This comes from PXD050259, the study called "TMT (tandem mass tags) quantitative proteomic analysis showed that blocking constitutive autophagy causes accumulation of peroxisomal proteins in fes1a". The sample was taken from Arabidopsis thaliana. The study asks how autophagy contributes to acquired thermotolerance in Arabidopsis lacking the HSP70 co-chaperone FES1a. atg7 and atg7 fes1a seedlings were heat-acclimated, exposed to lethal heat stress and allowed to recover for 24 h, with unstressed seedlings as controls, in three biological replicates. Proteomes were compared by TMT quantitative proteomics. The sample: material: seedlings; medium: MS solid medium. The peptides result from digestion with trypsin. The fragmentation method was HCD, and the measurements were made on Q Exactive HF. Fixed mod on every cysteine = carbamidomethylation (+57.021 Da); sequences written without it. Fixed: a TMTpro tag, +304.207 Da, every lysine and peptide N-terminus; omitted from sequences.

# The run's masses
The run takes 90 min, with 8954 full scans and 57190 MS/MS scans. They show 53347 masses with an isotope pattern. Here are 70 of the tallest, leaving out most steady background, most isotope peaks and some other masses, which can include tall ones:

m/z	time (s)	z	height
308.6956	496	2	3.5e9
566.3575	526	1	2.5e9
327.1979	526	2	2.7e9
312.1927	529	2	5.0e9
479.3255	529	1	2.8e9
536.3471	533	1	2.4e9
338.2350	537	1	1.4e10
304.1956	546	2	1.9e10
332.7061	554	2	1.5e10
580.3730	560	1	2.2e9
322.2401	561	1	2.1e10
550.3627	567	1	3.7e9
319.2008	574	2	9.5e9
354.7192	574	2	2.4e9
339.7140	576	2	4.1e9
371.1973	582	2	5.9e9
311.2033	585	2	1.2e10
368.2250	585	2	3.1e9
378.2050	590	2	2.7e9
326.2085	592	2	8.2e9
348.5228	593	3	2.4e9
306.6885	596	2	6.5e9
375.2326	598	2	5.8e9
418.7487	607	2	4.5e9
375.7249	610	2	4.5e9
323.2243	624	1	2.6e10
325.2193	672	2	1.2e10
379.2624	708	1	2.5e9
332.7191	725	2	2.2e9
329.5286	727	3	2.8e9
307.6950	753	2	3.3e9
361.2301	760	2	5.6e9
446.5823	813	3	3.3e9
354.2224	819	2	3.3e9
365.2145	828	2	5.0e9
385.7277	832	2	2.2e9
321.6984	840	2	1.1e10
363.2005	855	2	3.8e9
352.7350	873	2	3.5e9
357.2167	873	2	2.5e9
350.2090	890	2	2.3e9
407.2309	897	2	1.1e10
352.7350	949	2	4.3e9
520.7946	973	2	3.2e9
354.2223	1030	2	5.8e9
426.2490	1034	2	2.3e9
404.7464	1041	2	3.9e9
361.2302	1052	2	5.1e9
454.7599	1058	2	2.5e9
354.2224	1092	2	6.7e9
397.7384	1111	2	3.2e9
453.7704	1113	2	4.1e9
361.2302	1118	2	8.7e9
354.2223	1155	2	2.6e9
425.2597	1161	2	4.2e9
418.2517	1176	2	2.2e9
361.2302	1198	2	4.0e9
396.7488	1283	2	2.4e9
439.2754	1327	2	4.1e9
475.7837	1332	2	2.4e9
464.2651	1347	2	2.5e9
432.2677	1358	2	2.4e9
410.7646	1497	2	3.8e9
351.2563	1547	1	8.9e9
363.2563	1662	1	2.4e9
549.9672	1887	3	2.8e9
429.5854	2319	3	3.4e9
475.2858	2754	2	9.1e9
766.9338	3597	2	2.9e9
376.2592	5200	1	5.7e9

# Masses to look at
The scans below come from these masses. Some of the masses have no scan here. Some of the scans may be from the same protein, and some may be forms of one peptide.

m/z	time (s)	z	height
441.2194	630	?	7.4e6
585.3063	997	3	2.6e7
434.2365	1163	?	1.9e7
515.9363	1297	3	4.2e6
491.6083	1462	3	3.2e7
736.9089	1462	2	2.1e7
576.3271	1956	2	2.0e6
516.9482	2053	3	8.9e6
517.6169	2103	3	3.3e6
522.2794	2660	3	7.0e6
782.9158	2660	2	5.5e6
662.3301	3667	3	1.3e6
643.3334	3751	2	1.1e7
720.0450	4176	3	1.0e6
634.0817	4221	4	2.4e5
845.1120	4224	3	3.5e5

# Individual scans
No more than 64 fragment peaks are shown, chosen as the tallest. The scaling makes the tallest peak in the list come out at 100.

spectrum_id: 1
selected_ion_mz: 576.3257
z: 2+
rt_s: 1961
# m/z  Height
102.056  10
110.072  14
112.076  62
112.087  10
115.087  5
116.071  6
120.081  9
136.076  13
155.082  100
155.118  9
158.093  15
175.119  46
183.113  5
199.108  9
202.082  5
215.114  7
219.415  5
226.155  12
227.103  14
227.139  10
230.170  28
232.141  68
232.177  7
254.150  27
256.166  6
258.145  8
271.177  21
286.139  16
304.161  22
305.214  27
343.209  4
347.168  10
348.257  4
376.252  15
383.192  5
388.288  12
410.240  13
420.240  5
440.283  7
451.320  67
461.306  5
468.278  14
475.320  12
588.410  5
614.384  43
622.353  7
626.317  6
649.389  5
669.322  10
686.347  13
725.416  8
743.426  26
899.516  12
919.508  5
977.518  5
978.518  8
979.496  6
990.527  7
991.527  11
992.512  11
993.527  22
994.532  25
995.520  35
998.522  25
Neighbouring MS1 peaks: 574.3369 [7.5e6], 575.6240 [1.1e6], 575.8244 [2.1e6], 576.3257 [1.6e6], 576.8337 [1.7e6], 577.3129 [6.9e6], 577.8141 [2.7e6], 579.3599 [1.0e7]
Labelled peaks:
m/z 175.119: y(1)+ +R
m/z 232.141: y(2)+ +G
m/z 347.168: y(3)+ +D
m/z 376.252: b(1)+ +A
m/z 475.320: b(2)+ +V
m/z 588.410: b(3)+ +L
m/z 919.508: b(6)+ +SED
m/z 158.093: y(1)-NH3+
m/z 215.114: y(2)-NH3+
m/z 348.257: a(1)+
m/z 102.056: Imm-E
m/z 112.087: Imm-R-NH3
m/z 305.214: whole tag
Putative IDs:
1. AVLSEDGR as its M+1 isotope [99%]
Protein: Glutathione reductase (AT9943_LOCUS11917, A0A7G2EQ54)

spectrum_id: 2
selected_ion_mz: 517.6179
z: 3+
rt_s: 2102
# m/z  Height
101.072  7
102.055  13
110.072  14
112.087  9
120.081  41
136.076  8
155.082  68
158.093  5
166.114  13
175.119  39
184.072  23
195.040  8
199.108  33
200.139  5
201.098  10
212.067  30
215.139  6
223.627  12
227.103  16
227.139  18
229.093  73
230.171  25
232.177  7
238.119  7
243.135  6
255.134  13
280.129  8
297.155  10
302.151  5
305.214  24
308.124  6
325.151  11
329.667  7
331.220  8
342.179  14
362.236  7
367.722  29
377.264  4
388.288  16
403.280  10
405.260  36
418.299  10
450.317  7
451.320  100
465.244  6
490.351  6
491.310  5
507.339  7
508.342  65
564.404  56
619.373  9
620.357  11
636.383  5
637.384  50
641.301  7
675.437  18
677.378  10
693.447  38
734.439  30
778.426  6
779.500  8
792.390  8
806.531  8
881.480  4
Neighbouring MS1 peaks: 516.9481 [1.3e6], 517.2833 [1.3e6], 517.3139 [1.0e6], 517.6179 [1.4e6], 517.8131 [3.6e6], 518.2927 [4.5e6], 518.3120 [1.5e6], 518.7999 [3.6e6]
Labelled peaks:
m/z 175.119: y(1)+ +R
m/z 331.220: y(2)+ +R
m/z 166.114: y(2)++
m/z 223.627: y(3)++ +D
m/z 329.667: y(5)++ +PD
m/z 465.244: y(8)++ +GTL
m/z 418.299: b(1)+ +I
m/z 620.357: b(3)+ +SN(deam)
m/z 677.378: b(4)+ +G
m/z 778.426: b(5)+ +T
m/z 158.093: y(1)-NH3+
m/z 641.301: y(5)-NH3+
m/z 112.087: Imm-R-NH3
m/z 305.214: whole tag
Putative IDs:
1. ISN(deam)GTLPDDRR as its M+2 isotope [40%]
Protein: Golgin candidate 6 (GC6, B0F9L4), if the peptide is right

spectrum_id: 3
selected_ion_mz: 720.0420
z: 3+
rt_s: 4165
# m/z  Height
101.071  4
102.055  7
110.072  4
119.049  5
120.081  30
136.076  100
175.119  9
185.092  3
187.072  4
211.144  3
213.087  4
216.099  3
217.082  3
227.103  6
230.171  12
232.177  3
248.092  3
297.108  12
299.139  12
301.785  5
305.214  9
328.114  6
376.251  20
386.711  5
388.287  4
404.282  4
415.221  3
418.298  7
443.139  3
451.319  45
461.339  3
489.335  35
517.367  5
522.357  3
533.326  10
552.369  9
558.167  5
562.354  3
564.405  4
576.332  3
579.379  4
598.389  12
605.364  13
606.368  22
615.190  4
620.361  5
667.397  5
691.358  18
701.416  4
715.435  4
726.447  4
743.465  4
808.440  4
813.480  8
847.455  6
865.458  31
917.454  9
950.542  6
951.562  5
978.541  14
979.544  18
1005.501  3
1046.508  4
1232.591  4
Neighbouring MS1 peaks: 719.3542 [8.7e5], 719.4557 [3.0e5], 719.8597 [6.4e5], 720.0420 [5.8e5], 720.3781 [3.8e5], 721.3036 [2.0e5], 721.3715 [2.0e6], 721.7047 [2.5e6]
Labelled peaks:
m/z 451.319: y(1)+ +K
m/z 598.389: y(2)+ +F
m/z 726.447: y(3)+ +Q
m/z 813.480: y(4)+ +S
m/z 376.251: b(1)+ +A
m/z 489.335: b(2)+ +I
m/z 701.416: b(4)+ +PD
m/z 461.339: a(2)+
m/z 328.114: int PDD
m/z 443.139: int PDDD
m/z 558.167: int PDDDD
m/z 615.190: int PDDDDG
m/z 101.071: Imm-Q
m/z 102.055: Imm-E
m/z 120.081: Imm-F
m/z 305.214: whole tag
Putative IDs:
1. AIPDDDDGELSQFK [95%]
Protein: KRR1 family protein (At3g24080, F4J5D3)

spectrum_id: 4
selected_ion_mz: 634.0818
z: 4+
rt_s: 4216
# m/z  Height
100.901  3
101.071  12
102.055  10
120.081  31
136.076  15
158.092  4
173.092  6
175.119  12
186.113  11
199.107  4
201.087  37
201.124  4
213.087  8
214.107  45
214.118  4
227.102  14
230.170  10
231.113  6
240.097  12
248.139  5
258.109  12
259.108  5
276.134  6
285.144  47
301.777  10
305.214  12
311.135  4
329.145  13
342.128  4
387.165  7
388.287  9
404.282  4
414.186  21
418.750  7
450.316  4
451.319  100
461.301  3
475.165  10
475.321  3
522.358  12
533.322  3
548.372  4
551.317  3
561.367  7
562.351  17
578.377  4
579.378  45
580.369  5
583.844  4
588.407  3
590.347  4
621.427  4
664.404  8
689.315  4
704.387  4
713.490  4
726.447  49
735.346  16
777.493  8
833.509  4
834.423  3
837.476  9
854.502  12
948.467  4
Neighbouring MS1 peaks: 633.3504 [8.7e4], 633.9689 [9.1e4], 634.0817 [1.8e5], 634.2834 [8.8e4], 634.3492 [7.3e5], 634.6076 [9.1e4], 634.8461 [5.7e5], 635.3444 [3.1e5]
Labelled peaks:
m/z 451.319: y(1)+ +K
m/z 522.358: y(2)+ +A
m/z 621.427: y(3)+ +V
m/z 833.509: y(5)+ +PD
m/z 735.346: b(4)+
m/z 834.423: b(5)+ +V
m/z 948.467: b(6)+ +N
m/z 329.145: int DVN
m/z 101.071: Imm-Q
m/z 102.055: Imm-E
m/z 120.081: Imm-F
m/z 136.076: Imm-Y
m/z 305.214: whole tag
Putative IDs:
1. AEDDVNFYQTVNPDVAK [90%]
Protein: Protein disulfide isomerase-like 1-4 (PDIL1-4, Q9FF55)

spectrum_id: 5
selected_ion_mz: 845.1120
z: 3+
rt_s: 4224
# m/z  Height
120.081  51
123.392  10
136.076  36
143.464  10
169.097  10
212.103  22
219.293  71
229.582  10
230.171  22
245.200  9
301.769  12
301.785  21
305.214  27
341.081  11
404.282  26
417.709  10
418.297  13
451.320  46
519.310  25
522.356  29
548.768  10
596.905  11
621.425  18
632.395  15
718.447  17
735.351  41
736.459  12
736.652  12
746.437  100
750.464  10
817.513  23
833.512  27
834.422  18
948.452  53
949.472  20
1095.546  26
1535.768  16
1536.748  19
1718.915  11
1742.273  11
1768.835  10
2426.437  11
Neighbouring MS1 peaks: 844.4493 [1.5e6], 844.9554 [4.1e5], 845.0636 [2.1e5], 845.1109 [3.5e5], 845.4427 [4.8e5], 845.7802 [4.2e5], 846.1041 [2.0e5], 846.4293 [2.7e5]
The same neutral mass as scan 4, in a different charge state and at about the same time. Shared peaks include that scan's b(4)+, b(5)+, b(6)+, y(1)+, y(2)+, y(3)+ and y(5)+.
Labelled peaks:
m/z 451.320: y(1)+ +K
m/z 522.356: y(2)+ +A
m/z 621.425: y(3)+ +V
m/z 736.459: y(4)+ +D
m/z 833.512: y(5)+ +P
m/z 735.351: b(4)+
m/z 834.422: b(5)+ +V
m/z 948.452: b(6)+ +N
m/z 1095.546: b(7)+ +F
m/z 718.447: y(4)-H2O+
m/z 120.081: Imm-F
m/z 136.076: Imm-Y
m/z 305.214: whole tag
Putative IDs:
1. AEDDVNFYQTVNPDVAK [90%]
Protein: Protein disulfide isomerase-like 1-4 (PDIL1-4, Q9FF55)

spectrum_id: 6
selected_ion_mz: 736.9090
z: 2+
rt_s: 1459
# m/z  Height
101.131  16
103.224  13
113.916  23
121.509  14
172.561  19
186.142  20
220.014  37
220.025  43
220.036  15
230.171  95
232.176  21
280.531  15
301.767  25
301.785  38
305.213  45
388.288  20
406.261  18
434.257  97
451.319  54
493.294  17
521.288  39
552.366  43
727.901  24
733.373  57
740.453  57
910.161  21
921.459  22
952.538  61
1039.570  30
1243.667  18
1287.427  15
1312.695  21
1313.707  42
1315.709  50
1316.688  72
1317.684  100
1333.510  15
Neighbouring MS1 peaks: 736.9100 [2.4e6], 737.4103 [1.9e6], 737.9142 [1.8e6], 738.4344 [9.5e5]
Labelled peaks:
m/z 451.319: y(1)+ +K
m/z 552.366: y(2)+ +T
m/z 740.453: y(4)+ +ST
m/z 952.538: y(6)+ +PD
m/z 1039.570: y(7)+ +S
m/z 434.257: b(1)+ +E
m/z 521.288: b(2)+ +S
m/z 733.373: b(4)+ +PD
m/z 921.459: b(6)+ +ST
m/z 406.261: a(1)+
m/z 493.294: a(2)+
m/z 727.901: p-H2O++
Putative IDs:
1. ESPDSTTK [98%]
Protein: Protein disulfide isomerase-like 1-4 (PDIL1-4, Q9FF55)

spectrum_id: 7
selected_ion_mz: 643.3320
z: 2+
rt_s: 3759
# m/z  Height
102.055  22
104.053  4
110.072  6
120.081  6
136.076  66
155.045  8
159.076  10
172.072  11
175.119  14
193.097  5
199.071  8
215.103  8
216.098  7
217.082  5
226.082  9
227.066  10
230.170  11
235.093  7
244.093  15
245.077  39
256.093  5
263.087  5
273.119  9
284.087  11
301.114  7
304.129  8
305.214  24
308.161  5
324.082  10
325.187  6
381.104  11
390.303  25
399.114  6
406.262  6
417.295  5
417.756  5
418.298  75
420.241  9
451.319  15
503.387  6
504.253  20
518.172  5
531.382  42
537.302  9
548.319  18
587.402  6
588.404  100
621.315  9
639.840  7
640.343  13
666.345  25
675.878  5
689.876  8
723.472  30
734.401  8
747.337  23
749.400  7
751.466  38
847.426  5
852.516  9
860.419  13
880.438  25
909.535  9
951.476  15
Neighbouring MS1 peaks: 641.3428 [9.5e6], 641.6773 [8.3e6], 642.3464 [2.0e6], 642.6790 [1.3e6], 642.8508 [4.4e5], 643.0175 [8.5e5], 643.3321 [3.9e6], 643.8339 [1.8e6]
Labelled peaks:
m/z 263.087: y(2)+ +ED
m/z 418.298: b(1)+ +L
m/z 531.382: b(2)+ +I
m/z 588.404: b(3)+ +G
m/z 751.466: b(4)+ +Y
m/z 852.516: b(5)+ +T
m/z 909.535: b(6)+ +G
m/z 245.077: y(2)-H2O+
m/z 518.172: y(5)-NH3+
m/z 390.303: a(1)+
m/z 503.387: a(2)+
m/z 723.472: a(4)+
m/z 159.076: int TG
m/z 172.072: int GN
m/z 216.098: int NE-CO
m/z 226.082: int NE-H2O
m/z 244.093: int NE
m/z 273.119: int TGN
m/z 301.114: int GNE
m/z 102.055: Imm-E
m/z 136.076: Imm-Y
m/z 305.214: whole tag
Putative IDs:
1. LIGYTGNED [99%]
Protein: Protein disulfide isomerase-like 1-4 (PDIL1-4, Q9FF55)

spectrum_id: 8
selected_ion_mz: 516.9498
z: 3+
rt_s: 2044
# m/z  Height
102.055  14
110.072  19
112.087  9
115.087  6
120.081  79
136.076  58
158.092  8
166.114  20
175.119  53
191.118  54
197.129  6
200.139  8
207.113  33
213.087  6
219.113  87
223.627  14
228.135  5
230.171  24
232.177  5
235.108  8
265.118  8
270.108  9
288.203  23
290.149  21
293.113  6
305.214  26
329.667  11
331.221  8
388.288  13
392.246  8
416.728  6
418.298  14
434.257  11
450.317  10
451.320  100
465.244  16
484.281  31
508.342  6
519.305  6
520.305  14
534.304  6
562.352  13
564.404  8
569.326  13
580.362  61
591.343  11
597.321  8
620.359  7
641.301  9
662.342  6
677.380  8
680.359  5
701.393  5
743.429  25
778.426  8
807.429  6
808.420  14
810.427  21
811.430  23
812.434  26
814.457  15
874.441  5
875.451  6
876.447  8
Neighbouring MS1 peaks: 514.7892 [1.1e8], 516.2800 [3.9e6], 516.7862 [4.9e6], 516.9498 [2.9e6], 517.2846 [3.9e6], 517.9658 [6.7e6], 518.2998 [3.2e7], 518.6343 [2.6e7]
Labelled peaks:
m/z 175.119: y(1)+ +R
m/z 331.221: y(2)+ +R
m/z 166.114: y(2)++
m/z 223.627: y(3)++ +D
m/z 329.667: y(5)++ +PD
m/z 465.244: y(8)++ +GTL
m/z 418.298: b(1)+ +I
m/z 620.359: b(3)+ +SN(deam)
m/z 677.380: b(4)+ +G
m/z 778.426: b(5)+ +T
m/z 158.092: y(1)-NH3+
m/z 641.301: y(5)-NH3+
m/z 112.087: Imm-R-NH3
m/z 305.214: whole tag
Putative IDs:
1. ISN(deam)GTLPDDRR [90%]
Protein: Golgin candidate 6 (GC6, B0F9L4)

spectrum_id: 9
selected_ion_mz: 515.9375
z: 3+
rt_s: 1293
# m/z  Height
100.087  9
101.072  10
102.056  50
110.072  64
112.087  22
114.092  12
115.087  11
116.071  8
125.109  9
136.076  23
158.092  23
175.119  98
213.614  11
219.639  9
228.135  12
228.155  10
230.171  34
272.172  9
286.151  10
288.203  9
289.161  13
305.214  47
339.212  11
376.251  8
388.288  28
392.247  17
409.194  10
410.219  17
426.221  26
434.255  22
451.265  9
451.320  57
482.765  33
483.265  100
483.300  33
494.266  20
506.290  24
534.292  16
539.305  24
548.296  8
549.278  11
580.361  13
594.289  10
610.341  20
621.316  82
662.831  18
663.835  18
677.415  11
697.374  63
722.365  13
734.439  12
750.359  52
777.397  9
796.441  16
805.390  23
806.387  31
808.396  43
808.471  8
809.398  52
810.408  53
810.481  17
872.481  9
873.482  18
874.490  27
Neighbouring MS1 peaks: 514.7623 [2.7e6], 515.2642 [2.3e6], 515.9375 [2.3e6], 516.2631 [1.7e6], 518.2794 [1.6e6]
Labelled peaks:
m/z 175.119: y(1)+ +R
m/z 289.161: y(2)+ +N
m/z 426.221: y(3)+ +H
m/z 213.614: y(3)++
m/z 539.305: y(4)+ +I
m/z 610.341: y(5)+ +A
m/z 697.374: y(6)+ +S
m/z 796.441: y(7)+ +V
m/z 392.247: b(1)+ +S
m/z 506.290: b(2)+ +N
m/z 621.316: b(3)+ +D
m/z 750.359: b(4)+ +E
m/z 158.092: y(1)-NH3+
m/z 409.194: y(3)-NH3+
m/z 722.365: a(4)+
m/z 102.056: Imm-E
m/z 110.072: Imm-H
m/z 112.087: Imm-R-NH3
m/z 305.214: whole tag
Putative IDs:
1. SNDEVSAIHNR [99%]
Protein: Glutathione reductase (AT9943_LOCUS11917, A0A7G2EQ54)

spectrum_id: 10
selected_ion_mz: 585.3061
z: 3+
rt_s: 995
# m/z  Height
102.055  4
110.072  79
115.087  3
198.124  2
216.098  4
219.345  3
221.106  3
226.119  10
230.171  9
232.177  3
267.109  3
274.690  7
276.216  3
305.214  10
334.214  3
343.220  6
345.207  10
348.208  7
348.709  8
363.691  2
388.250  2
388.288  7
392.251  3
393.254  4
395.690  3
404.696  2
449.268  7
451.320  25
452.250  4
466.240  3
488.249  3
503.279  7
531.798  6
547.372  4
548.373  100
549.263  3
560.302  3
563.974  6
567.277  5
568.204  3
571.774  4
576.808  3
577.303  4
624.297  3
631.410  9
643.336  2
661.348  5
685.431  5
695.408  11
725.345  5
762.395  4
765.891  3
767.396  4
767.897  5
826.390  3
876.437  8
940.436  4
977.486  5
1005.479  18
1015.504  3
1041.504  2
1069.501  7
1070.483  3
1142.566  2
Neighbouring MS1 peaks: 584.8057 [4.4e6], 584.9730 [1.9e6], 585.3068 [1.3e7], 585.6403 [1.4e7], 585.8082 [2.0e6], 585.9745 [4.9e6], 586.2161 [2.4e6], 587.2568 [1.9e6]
Labelled peaks:
m/z 451.320: y(1)+ +K
m/z 548.373: y(2)+ +P
m/z 274.690: y(2)++
m/z 685.431: y(3)+ +H
m/z 343.220: y(3)++
m/z 452.250: b(1)+ +M(ox)
m/z 567.277: b(2)+ +D
m/z 624.297: b(3)+ +G
m/z 725.345: b(4)+ +T
m/z 826.390: b(5)+ +T
m/z 940.436: b(6)+ +N
m/z 503.279: b(2)-CH4SO+
m/z 549.263: b(2)-H2O+
m/z 560.302: b(3)-CH4SO+
m/z 661.348: b(4)-CH4SO+
m/z 762.395: b(5)-CH4SO+
m/z 876.437: b(6)-CH4SO+
m/z 1005.479: b(7)-CH4SO+
m/z 563.974: p-CH4SO+++
m/z 216.098: int TN
m/z 267.109: int EH
m/z 102.055: Imm-E
m/z 110.072: Imm-H
m/z 305.214: whole tag
Putative IDs:
1. M(ox)DGTTNEHPK [99%]
Protein: Protein disulfide isomerase-like 1-4 (PDIL1-4, Q9FF55)

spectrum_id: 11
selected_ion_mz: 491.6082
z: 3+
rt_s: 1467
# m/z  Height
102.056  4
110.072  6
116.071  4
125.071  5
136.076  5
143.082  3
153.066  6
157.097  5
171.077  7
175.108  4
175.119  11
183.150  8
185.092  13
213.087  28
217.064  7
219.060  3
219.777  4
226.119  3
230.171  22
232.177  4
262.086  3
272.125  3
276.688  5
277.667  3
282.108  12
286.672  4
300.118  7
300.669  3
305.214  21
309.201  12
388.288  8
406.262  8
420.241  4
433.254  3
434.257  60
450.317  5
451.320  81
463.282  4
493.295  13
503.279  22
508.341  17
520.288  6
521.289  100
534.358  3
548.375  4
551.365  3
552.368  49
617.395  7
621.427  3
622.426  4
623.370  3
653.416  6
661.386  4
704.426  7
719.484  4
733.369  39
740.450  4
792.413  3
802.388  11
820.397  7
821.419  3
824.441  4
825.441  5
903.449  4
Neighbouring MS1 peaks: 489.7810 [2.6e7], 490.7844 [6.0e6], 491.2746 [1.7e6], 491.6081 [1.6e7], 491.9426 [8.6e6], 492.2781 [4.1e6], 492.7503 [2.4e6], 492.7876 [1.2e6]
The same neutral mass as scan 6, at another charge and at about the same time. Recurring here: scan 6's b(1)+, b(2)+, b(4)+, y(1)+, y(2)+ and y(4)+.
Labelled peaks:
m/z 451.320: y(1)+ +K
m/z 552.368: y(2)+ +T
m/z 276.688: y(2)++
m/z 653.416: y(3)+ +T
m/z 740.450: y(4)+ +S
m/z 520.288: y(7)++ +SPD
m/z 434.257: b(1)+ +E
m/z 521.289: b(2)+ +S
m/z 733.369: b(4)+ +PD
m/z 820.397: b(5)+ +S
m/z 534.358: y(2)-H2O+
m/z 503.279: b(2)-H2O+
m/z 802.388: b(5)-H2O+
m/z 406.262: a(1)+
m/z 493.295: a(2)+
m/z 157.097: int SP-CO
m/z 185.092: int SP
m/z 213.087: int PD
m/z 282.108: int SPD-H2O
m/z 300.118: int SPD
m/z 102.056: Imm-E
m/z 305.214: whole tag
Putative IDs:
1. ESPDSTTK [99%]
Protein: Protein disulfide isomerase-like 1-4 (PDIL1-4, Q9FF55)

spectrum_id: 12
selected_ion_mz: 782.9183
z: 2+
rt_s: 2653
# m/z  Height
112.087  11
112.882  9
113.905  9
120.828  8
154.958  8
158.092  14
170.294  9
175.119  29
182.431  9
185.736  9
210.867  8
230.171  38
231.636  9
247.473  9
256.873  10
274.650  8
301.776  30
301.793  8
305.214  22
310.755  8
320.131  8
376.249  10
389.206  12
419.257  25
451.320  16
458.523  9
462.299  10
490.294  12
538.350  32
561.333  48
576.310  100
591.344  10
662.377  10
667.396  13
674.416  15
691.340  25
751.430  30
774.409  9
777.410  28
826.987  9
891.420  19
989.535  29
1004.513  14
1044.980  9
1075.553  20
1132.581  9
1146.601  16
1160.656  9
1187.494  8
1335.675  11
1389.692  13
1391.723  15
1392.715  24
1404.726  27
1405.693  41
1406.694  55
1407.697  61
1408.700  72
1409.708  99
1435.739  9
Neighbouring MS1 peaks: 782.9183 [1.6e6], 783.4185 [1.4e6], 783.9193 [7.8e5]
Labelled peaks:
m/z 175.119: y(1)+ +R
m/z 576.310: y(6)+
m/z 691.340: y(7)+ +D
m/z 891.420: y(9)+ +AE
m/z 1004.513: y(10)+ +L
m/z 1075.553: y(11)+ +A
m/z 419.257: b(1)+ +N
m/z 490.294: b(2)+ +A
m/z 561.333: b(3)+ +A
m/z 674.416: b(4)+ +L
m/z 989.535: b(7)+ +AED
m/z 158.092: y(1)-NH3+
m/z 462.299: a(2)+
m/z 774.409: p-NH3++
m/z 112.087: Imm-R-NH3
m/z 305.214: whole tag
Putative IDs:
1. NAALAEDVASSGR [99%]
Protein: Golgin candidate 6 (GC6, B0F9L4)

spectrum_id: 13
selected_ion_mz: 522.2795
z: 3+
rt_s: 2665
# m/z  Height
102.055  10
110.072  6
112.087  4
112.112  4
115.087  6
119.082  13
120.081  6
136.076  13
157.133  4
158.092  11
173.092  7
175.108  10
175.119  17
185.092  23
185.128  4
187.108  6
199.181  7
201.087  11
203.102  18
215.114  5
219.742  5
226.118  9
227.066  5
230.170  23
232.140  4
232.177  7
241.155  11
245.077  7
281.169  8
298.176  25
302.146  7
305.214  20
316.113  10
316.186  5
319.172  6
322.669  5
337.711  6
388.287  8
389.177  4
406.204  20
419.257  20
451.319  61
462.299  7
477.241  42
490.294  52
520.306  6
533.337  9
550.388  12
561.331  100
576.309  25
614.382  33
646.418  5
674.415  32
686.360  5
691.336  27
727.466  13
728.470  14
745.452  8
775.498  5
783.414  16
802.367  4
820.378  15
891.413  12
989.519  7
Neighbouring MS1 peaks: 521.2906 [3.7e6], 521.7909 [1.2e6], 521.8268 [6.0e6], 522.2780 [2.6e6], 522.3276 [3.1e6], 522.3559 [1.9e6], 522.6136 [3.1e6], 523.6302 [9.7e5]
Same neutral mass as scan 12, in a different charge state and at about the same time. Recurring here: that scan's b(2)+, b(3)+, b(4)+, b(7)+, y(1)+, y(6)+, y(7)+ and y(9)+.
Labelled peaks:
m/z 175.119: y(1)+ +R
m/z 232.140: y(2)+ +G
m/z 319.172: y(3)+ +S
m/z 406.204: y(4)+ +S
m/z 477.241: y(5)+ +A
m/z 576.309: y(6)+ +V
m/z 691.336: y(7)+ +D
m/z 820.378: y(8)+ +E
m/z 891.413: y(9)+ +A
m/z 419.257: b(1)+ +N
m/z 490.294: b(2)+ +A
m/z 561.331: b(3)+ +A
m/z 674.415: b(4)+ +L
m/z 745.452: b(5)+ +A
m/z 989.519: b(7)+ +ED
m/z 158.092: y(1)-NH3+
m/z 215.114: y(2)-NH3+
m/z 302.146: y(3)-NH3+
m/z 389.177: y(4)-NH3+
m/z 802.367: y(8)-H2O+
m/z 462.299: a(2)+
m/z 533.337: a(3)+
m/z 646.418: a(4)+
m/z 157.133: int AL-CO
m/z 173.092: int AE-CO
m/z 185.128: int AL
m/z 201.087: int AE
m/z 227.066: int ED-H2O
m/z 245.077: int ED
m/z 316.113: int AED
m/z 102.055: Imm-E
m/z 112.087: Imm-R-NH3
m/z 305.214: whole tag
Putative IDs:
1. NAALAEDVASSGR [99%]
Protein: Golgin candidate 6 (GC6, B0F9L4)

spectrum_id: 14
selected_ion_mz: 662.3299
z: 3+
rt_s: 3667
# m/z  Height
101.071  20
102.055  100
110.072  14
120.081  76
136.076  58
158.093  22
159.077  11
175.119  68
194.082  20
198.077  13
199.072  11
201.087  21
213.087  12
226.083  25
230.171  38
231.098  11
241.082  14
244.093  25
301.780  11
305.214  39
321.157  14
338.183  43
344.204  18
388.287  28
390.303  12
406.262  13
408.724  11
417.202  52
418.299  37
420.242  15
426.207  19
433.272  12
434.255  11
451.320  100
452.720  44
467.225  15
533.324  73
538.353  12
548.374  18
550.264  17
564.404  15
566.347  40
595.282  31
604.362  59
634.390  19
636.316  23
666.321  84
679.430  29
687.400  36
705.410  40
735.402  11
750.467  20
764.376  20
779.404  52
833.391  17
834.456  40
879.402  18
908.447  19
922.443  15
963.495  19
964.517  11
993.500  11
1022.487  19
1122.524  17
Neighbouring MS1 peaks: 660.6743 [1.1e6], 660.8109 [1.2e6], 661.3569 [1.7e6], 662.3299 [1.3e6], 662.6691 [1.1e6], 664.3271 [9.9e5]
Labelled peaks:
m/z 175.119: y(1)+ +R
m/z 338.183: y(2)+ +Y
m/z 467.225: y(3)+ +E
m/z 595.282: y(4)+ +Q
m/z 666.321: y(5)+ +A
m/z 779.404: y(6)+ +L
m/z 908.447: y(7)+ +E
m/z 1022.487: y(8)+ +N
m/z 418.299: b(1)+ +I
m/z 533.324: b(2)+ +D
m/z 604.362: b(3)+ +A
m/z 705.410: b(4)+ +T
m/z 834.456: b(5)+ +E
m/z 963.495: b(6)+ +E
m/z 158.093: y(1)-NH3+
m/z 321.157: y(2)-NH3+
m/z 687.400: b(4)-H2O+
m/z 390.303: a(1)+
m/z 213.087: int TE-H2O
m/z 226.083: int EN-H2O
m/z 231.098: int TE
m/z 244.093: int EN
m/z 101.071: Imm-Q
m/z 102.055: Imm-E
m/z 136.076: Imm-Y
m/z 305.214: whole tag
Putative IDs:
1. IDATEENELAQEYR [99%]
Protein: Protein disulfide isomerase-like 1-4 (PDIL1-4, Q9FF55)

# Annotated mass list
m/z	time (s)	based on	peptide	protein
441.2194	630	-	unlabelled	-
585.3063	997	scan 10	M(ox)DGTTNEHPK	PDIL1-4
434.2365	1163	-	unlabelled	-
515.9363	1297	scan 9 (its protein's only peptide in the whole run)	SNDEVSAIHNR	Glutathione reductase (A0A7G2EQ54) (rests on one peptide)
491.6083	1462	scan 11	ESPDSTTK	PDIL1-4
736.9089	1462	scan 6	ESPDSTTK	PDIL1-4
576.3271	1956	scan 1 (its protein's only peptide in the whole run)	AVLSEDGR as its M+1 isotope	Glutathione reductase (A0A7G2EQ54) (rests on one peptide)
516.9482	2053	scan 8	ISN(deam)GTLPDDRR	GC6
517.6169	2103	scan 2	ISN(deam)GTLPDDRR as its M+2 isotope (only a guess)	GC6, if the peptide is right
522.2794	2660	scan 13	NAALAEDVASSGR	GC6
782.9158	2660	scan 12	NAALAEDVASSGR	GC6
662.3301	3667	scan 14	IDATEENELAQEYR	PDIL1-4
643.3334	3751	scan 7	LIGYTGNED	PDIL1-4
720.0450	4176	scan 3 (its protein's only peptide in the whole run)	AIPDDDDGELSQFK	KRR1 family protein (F4J5D3) (rests on one peptide)
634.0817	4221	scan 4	AEDDVNFYQTVNPDVAK	PDIL1-4
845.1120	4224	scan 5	AEDDVNFYQTVNPDVAK	PDIL1-4

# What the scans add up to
- Scans 1 and 9: 2 peptides of Glutathione reductase (AT9943_LOCUS11917, A0A7G2EQ54). These scans cover residues 508-518 and 579-586 of its 1445 residues.
- Scans 4, 5, 6, 7, 10, 11 and 14: 5 peptides of Protein disulfide isomerase-like 1-4 (PDIL1-4, Q9FF55). These scans cover residues 159-172, 252-268, 391-399, 499-508 and 580-587 of its 597 residues.
- Scans 8, 12 and 13: 2 peptides of Golgin candidate 6 (GC6, B0F9L4). These scans cover residues 34-44 and 737-749 of its 914 residues. Scan 2 may belong here too.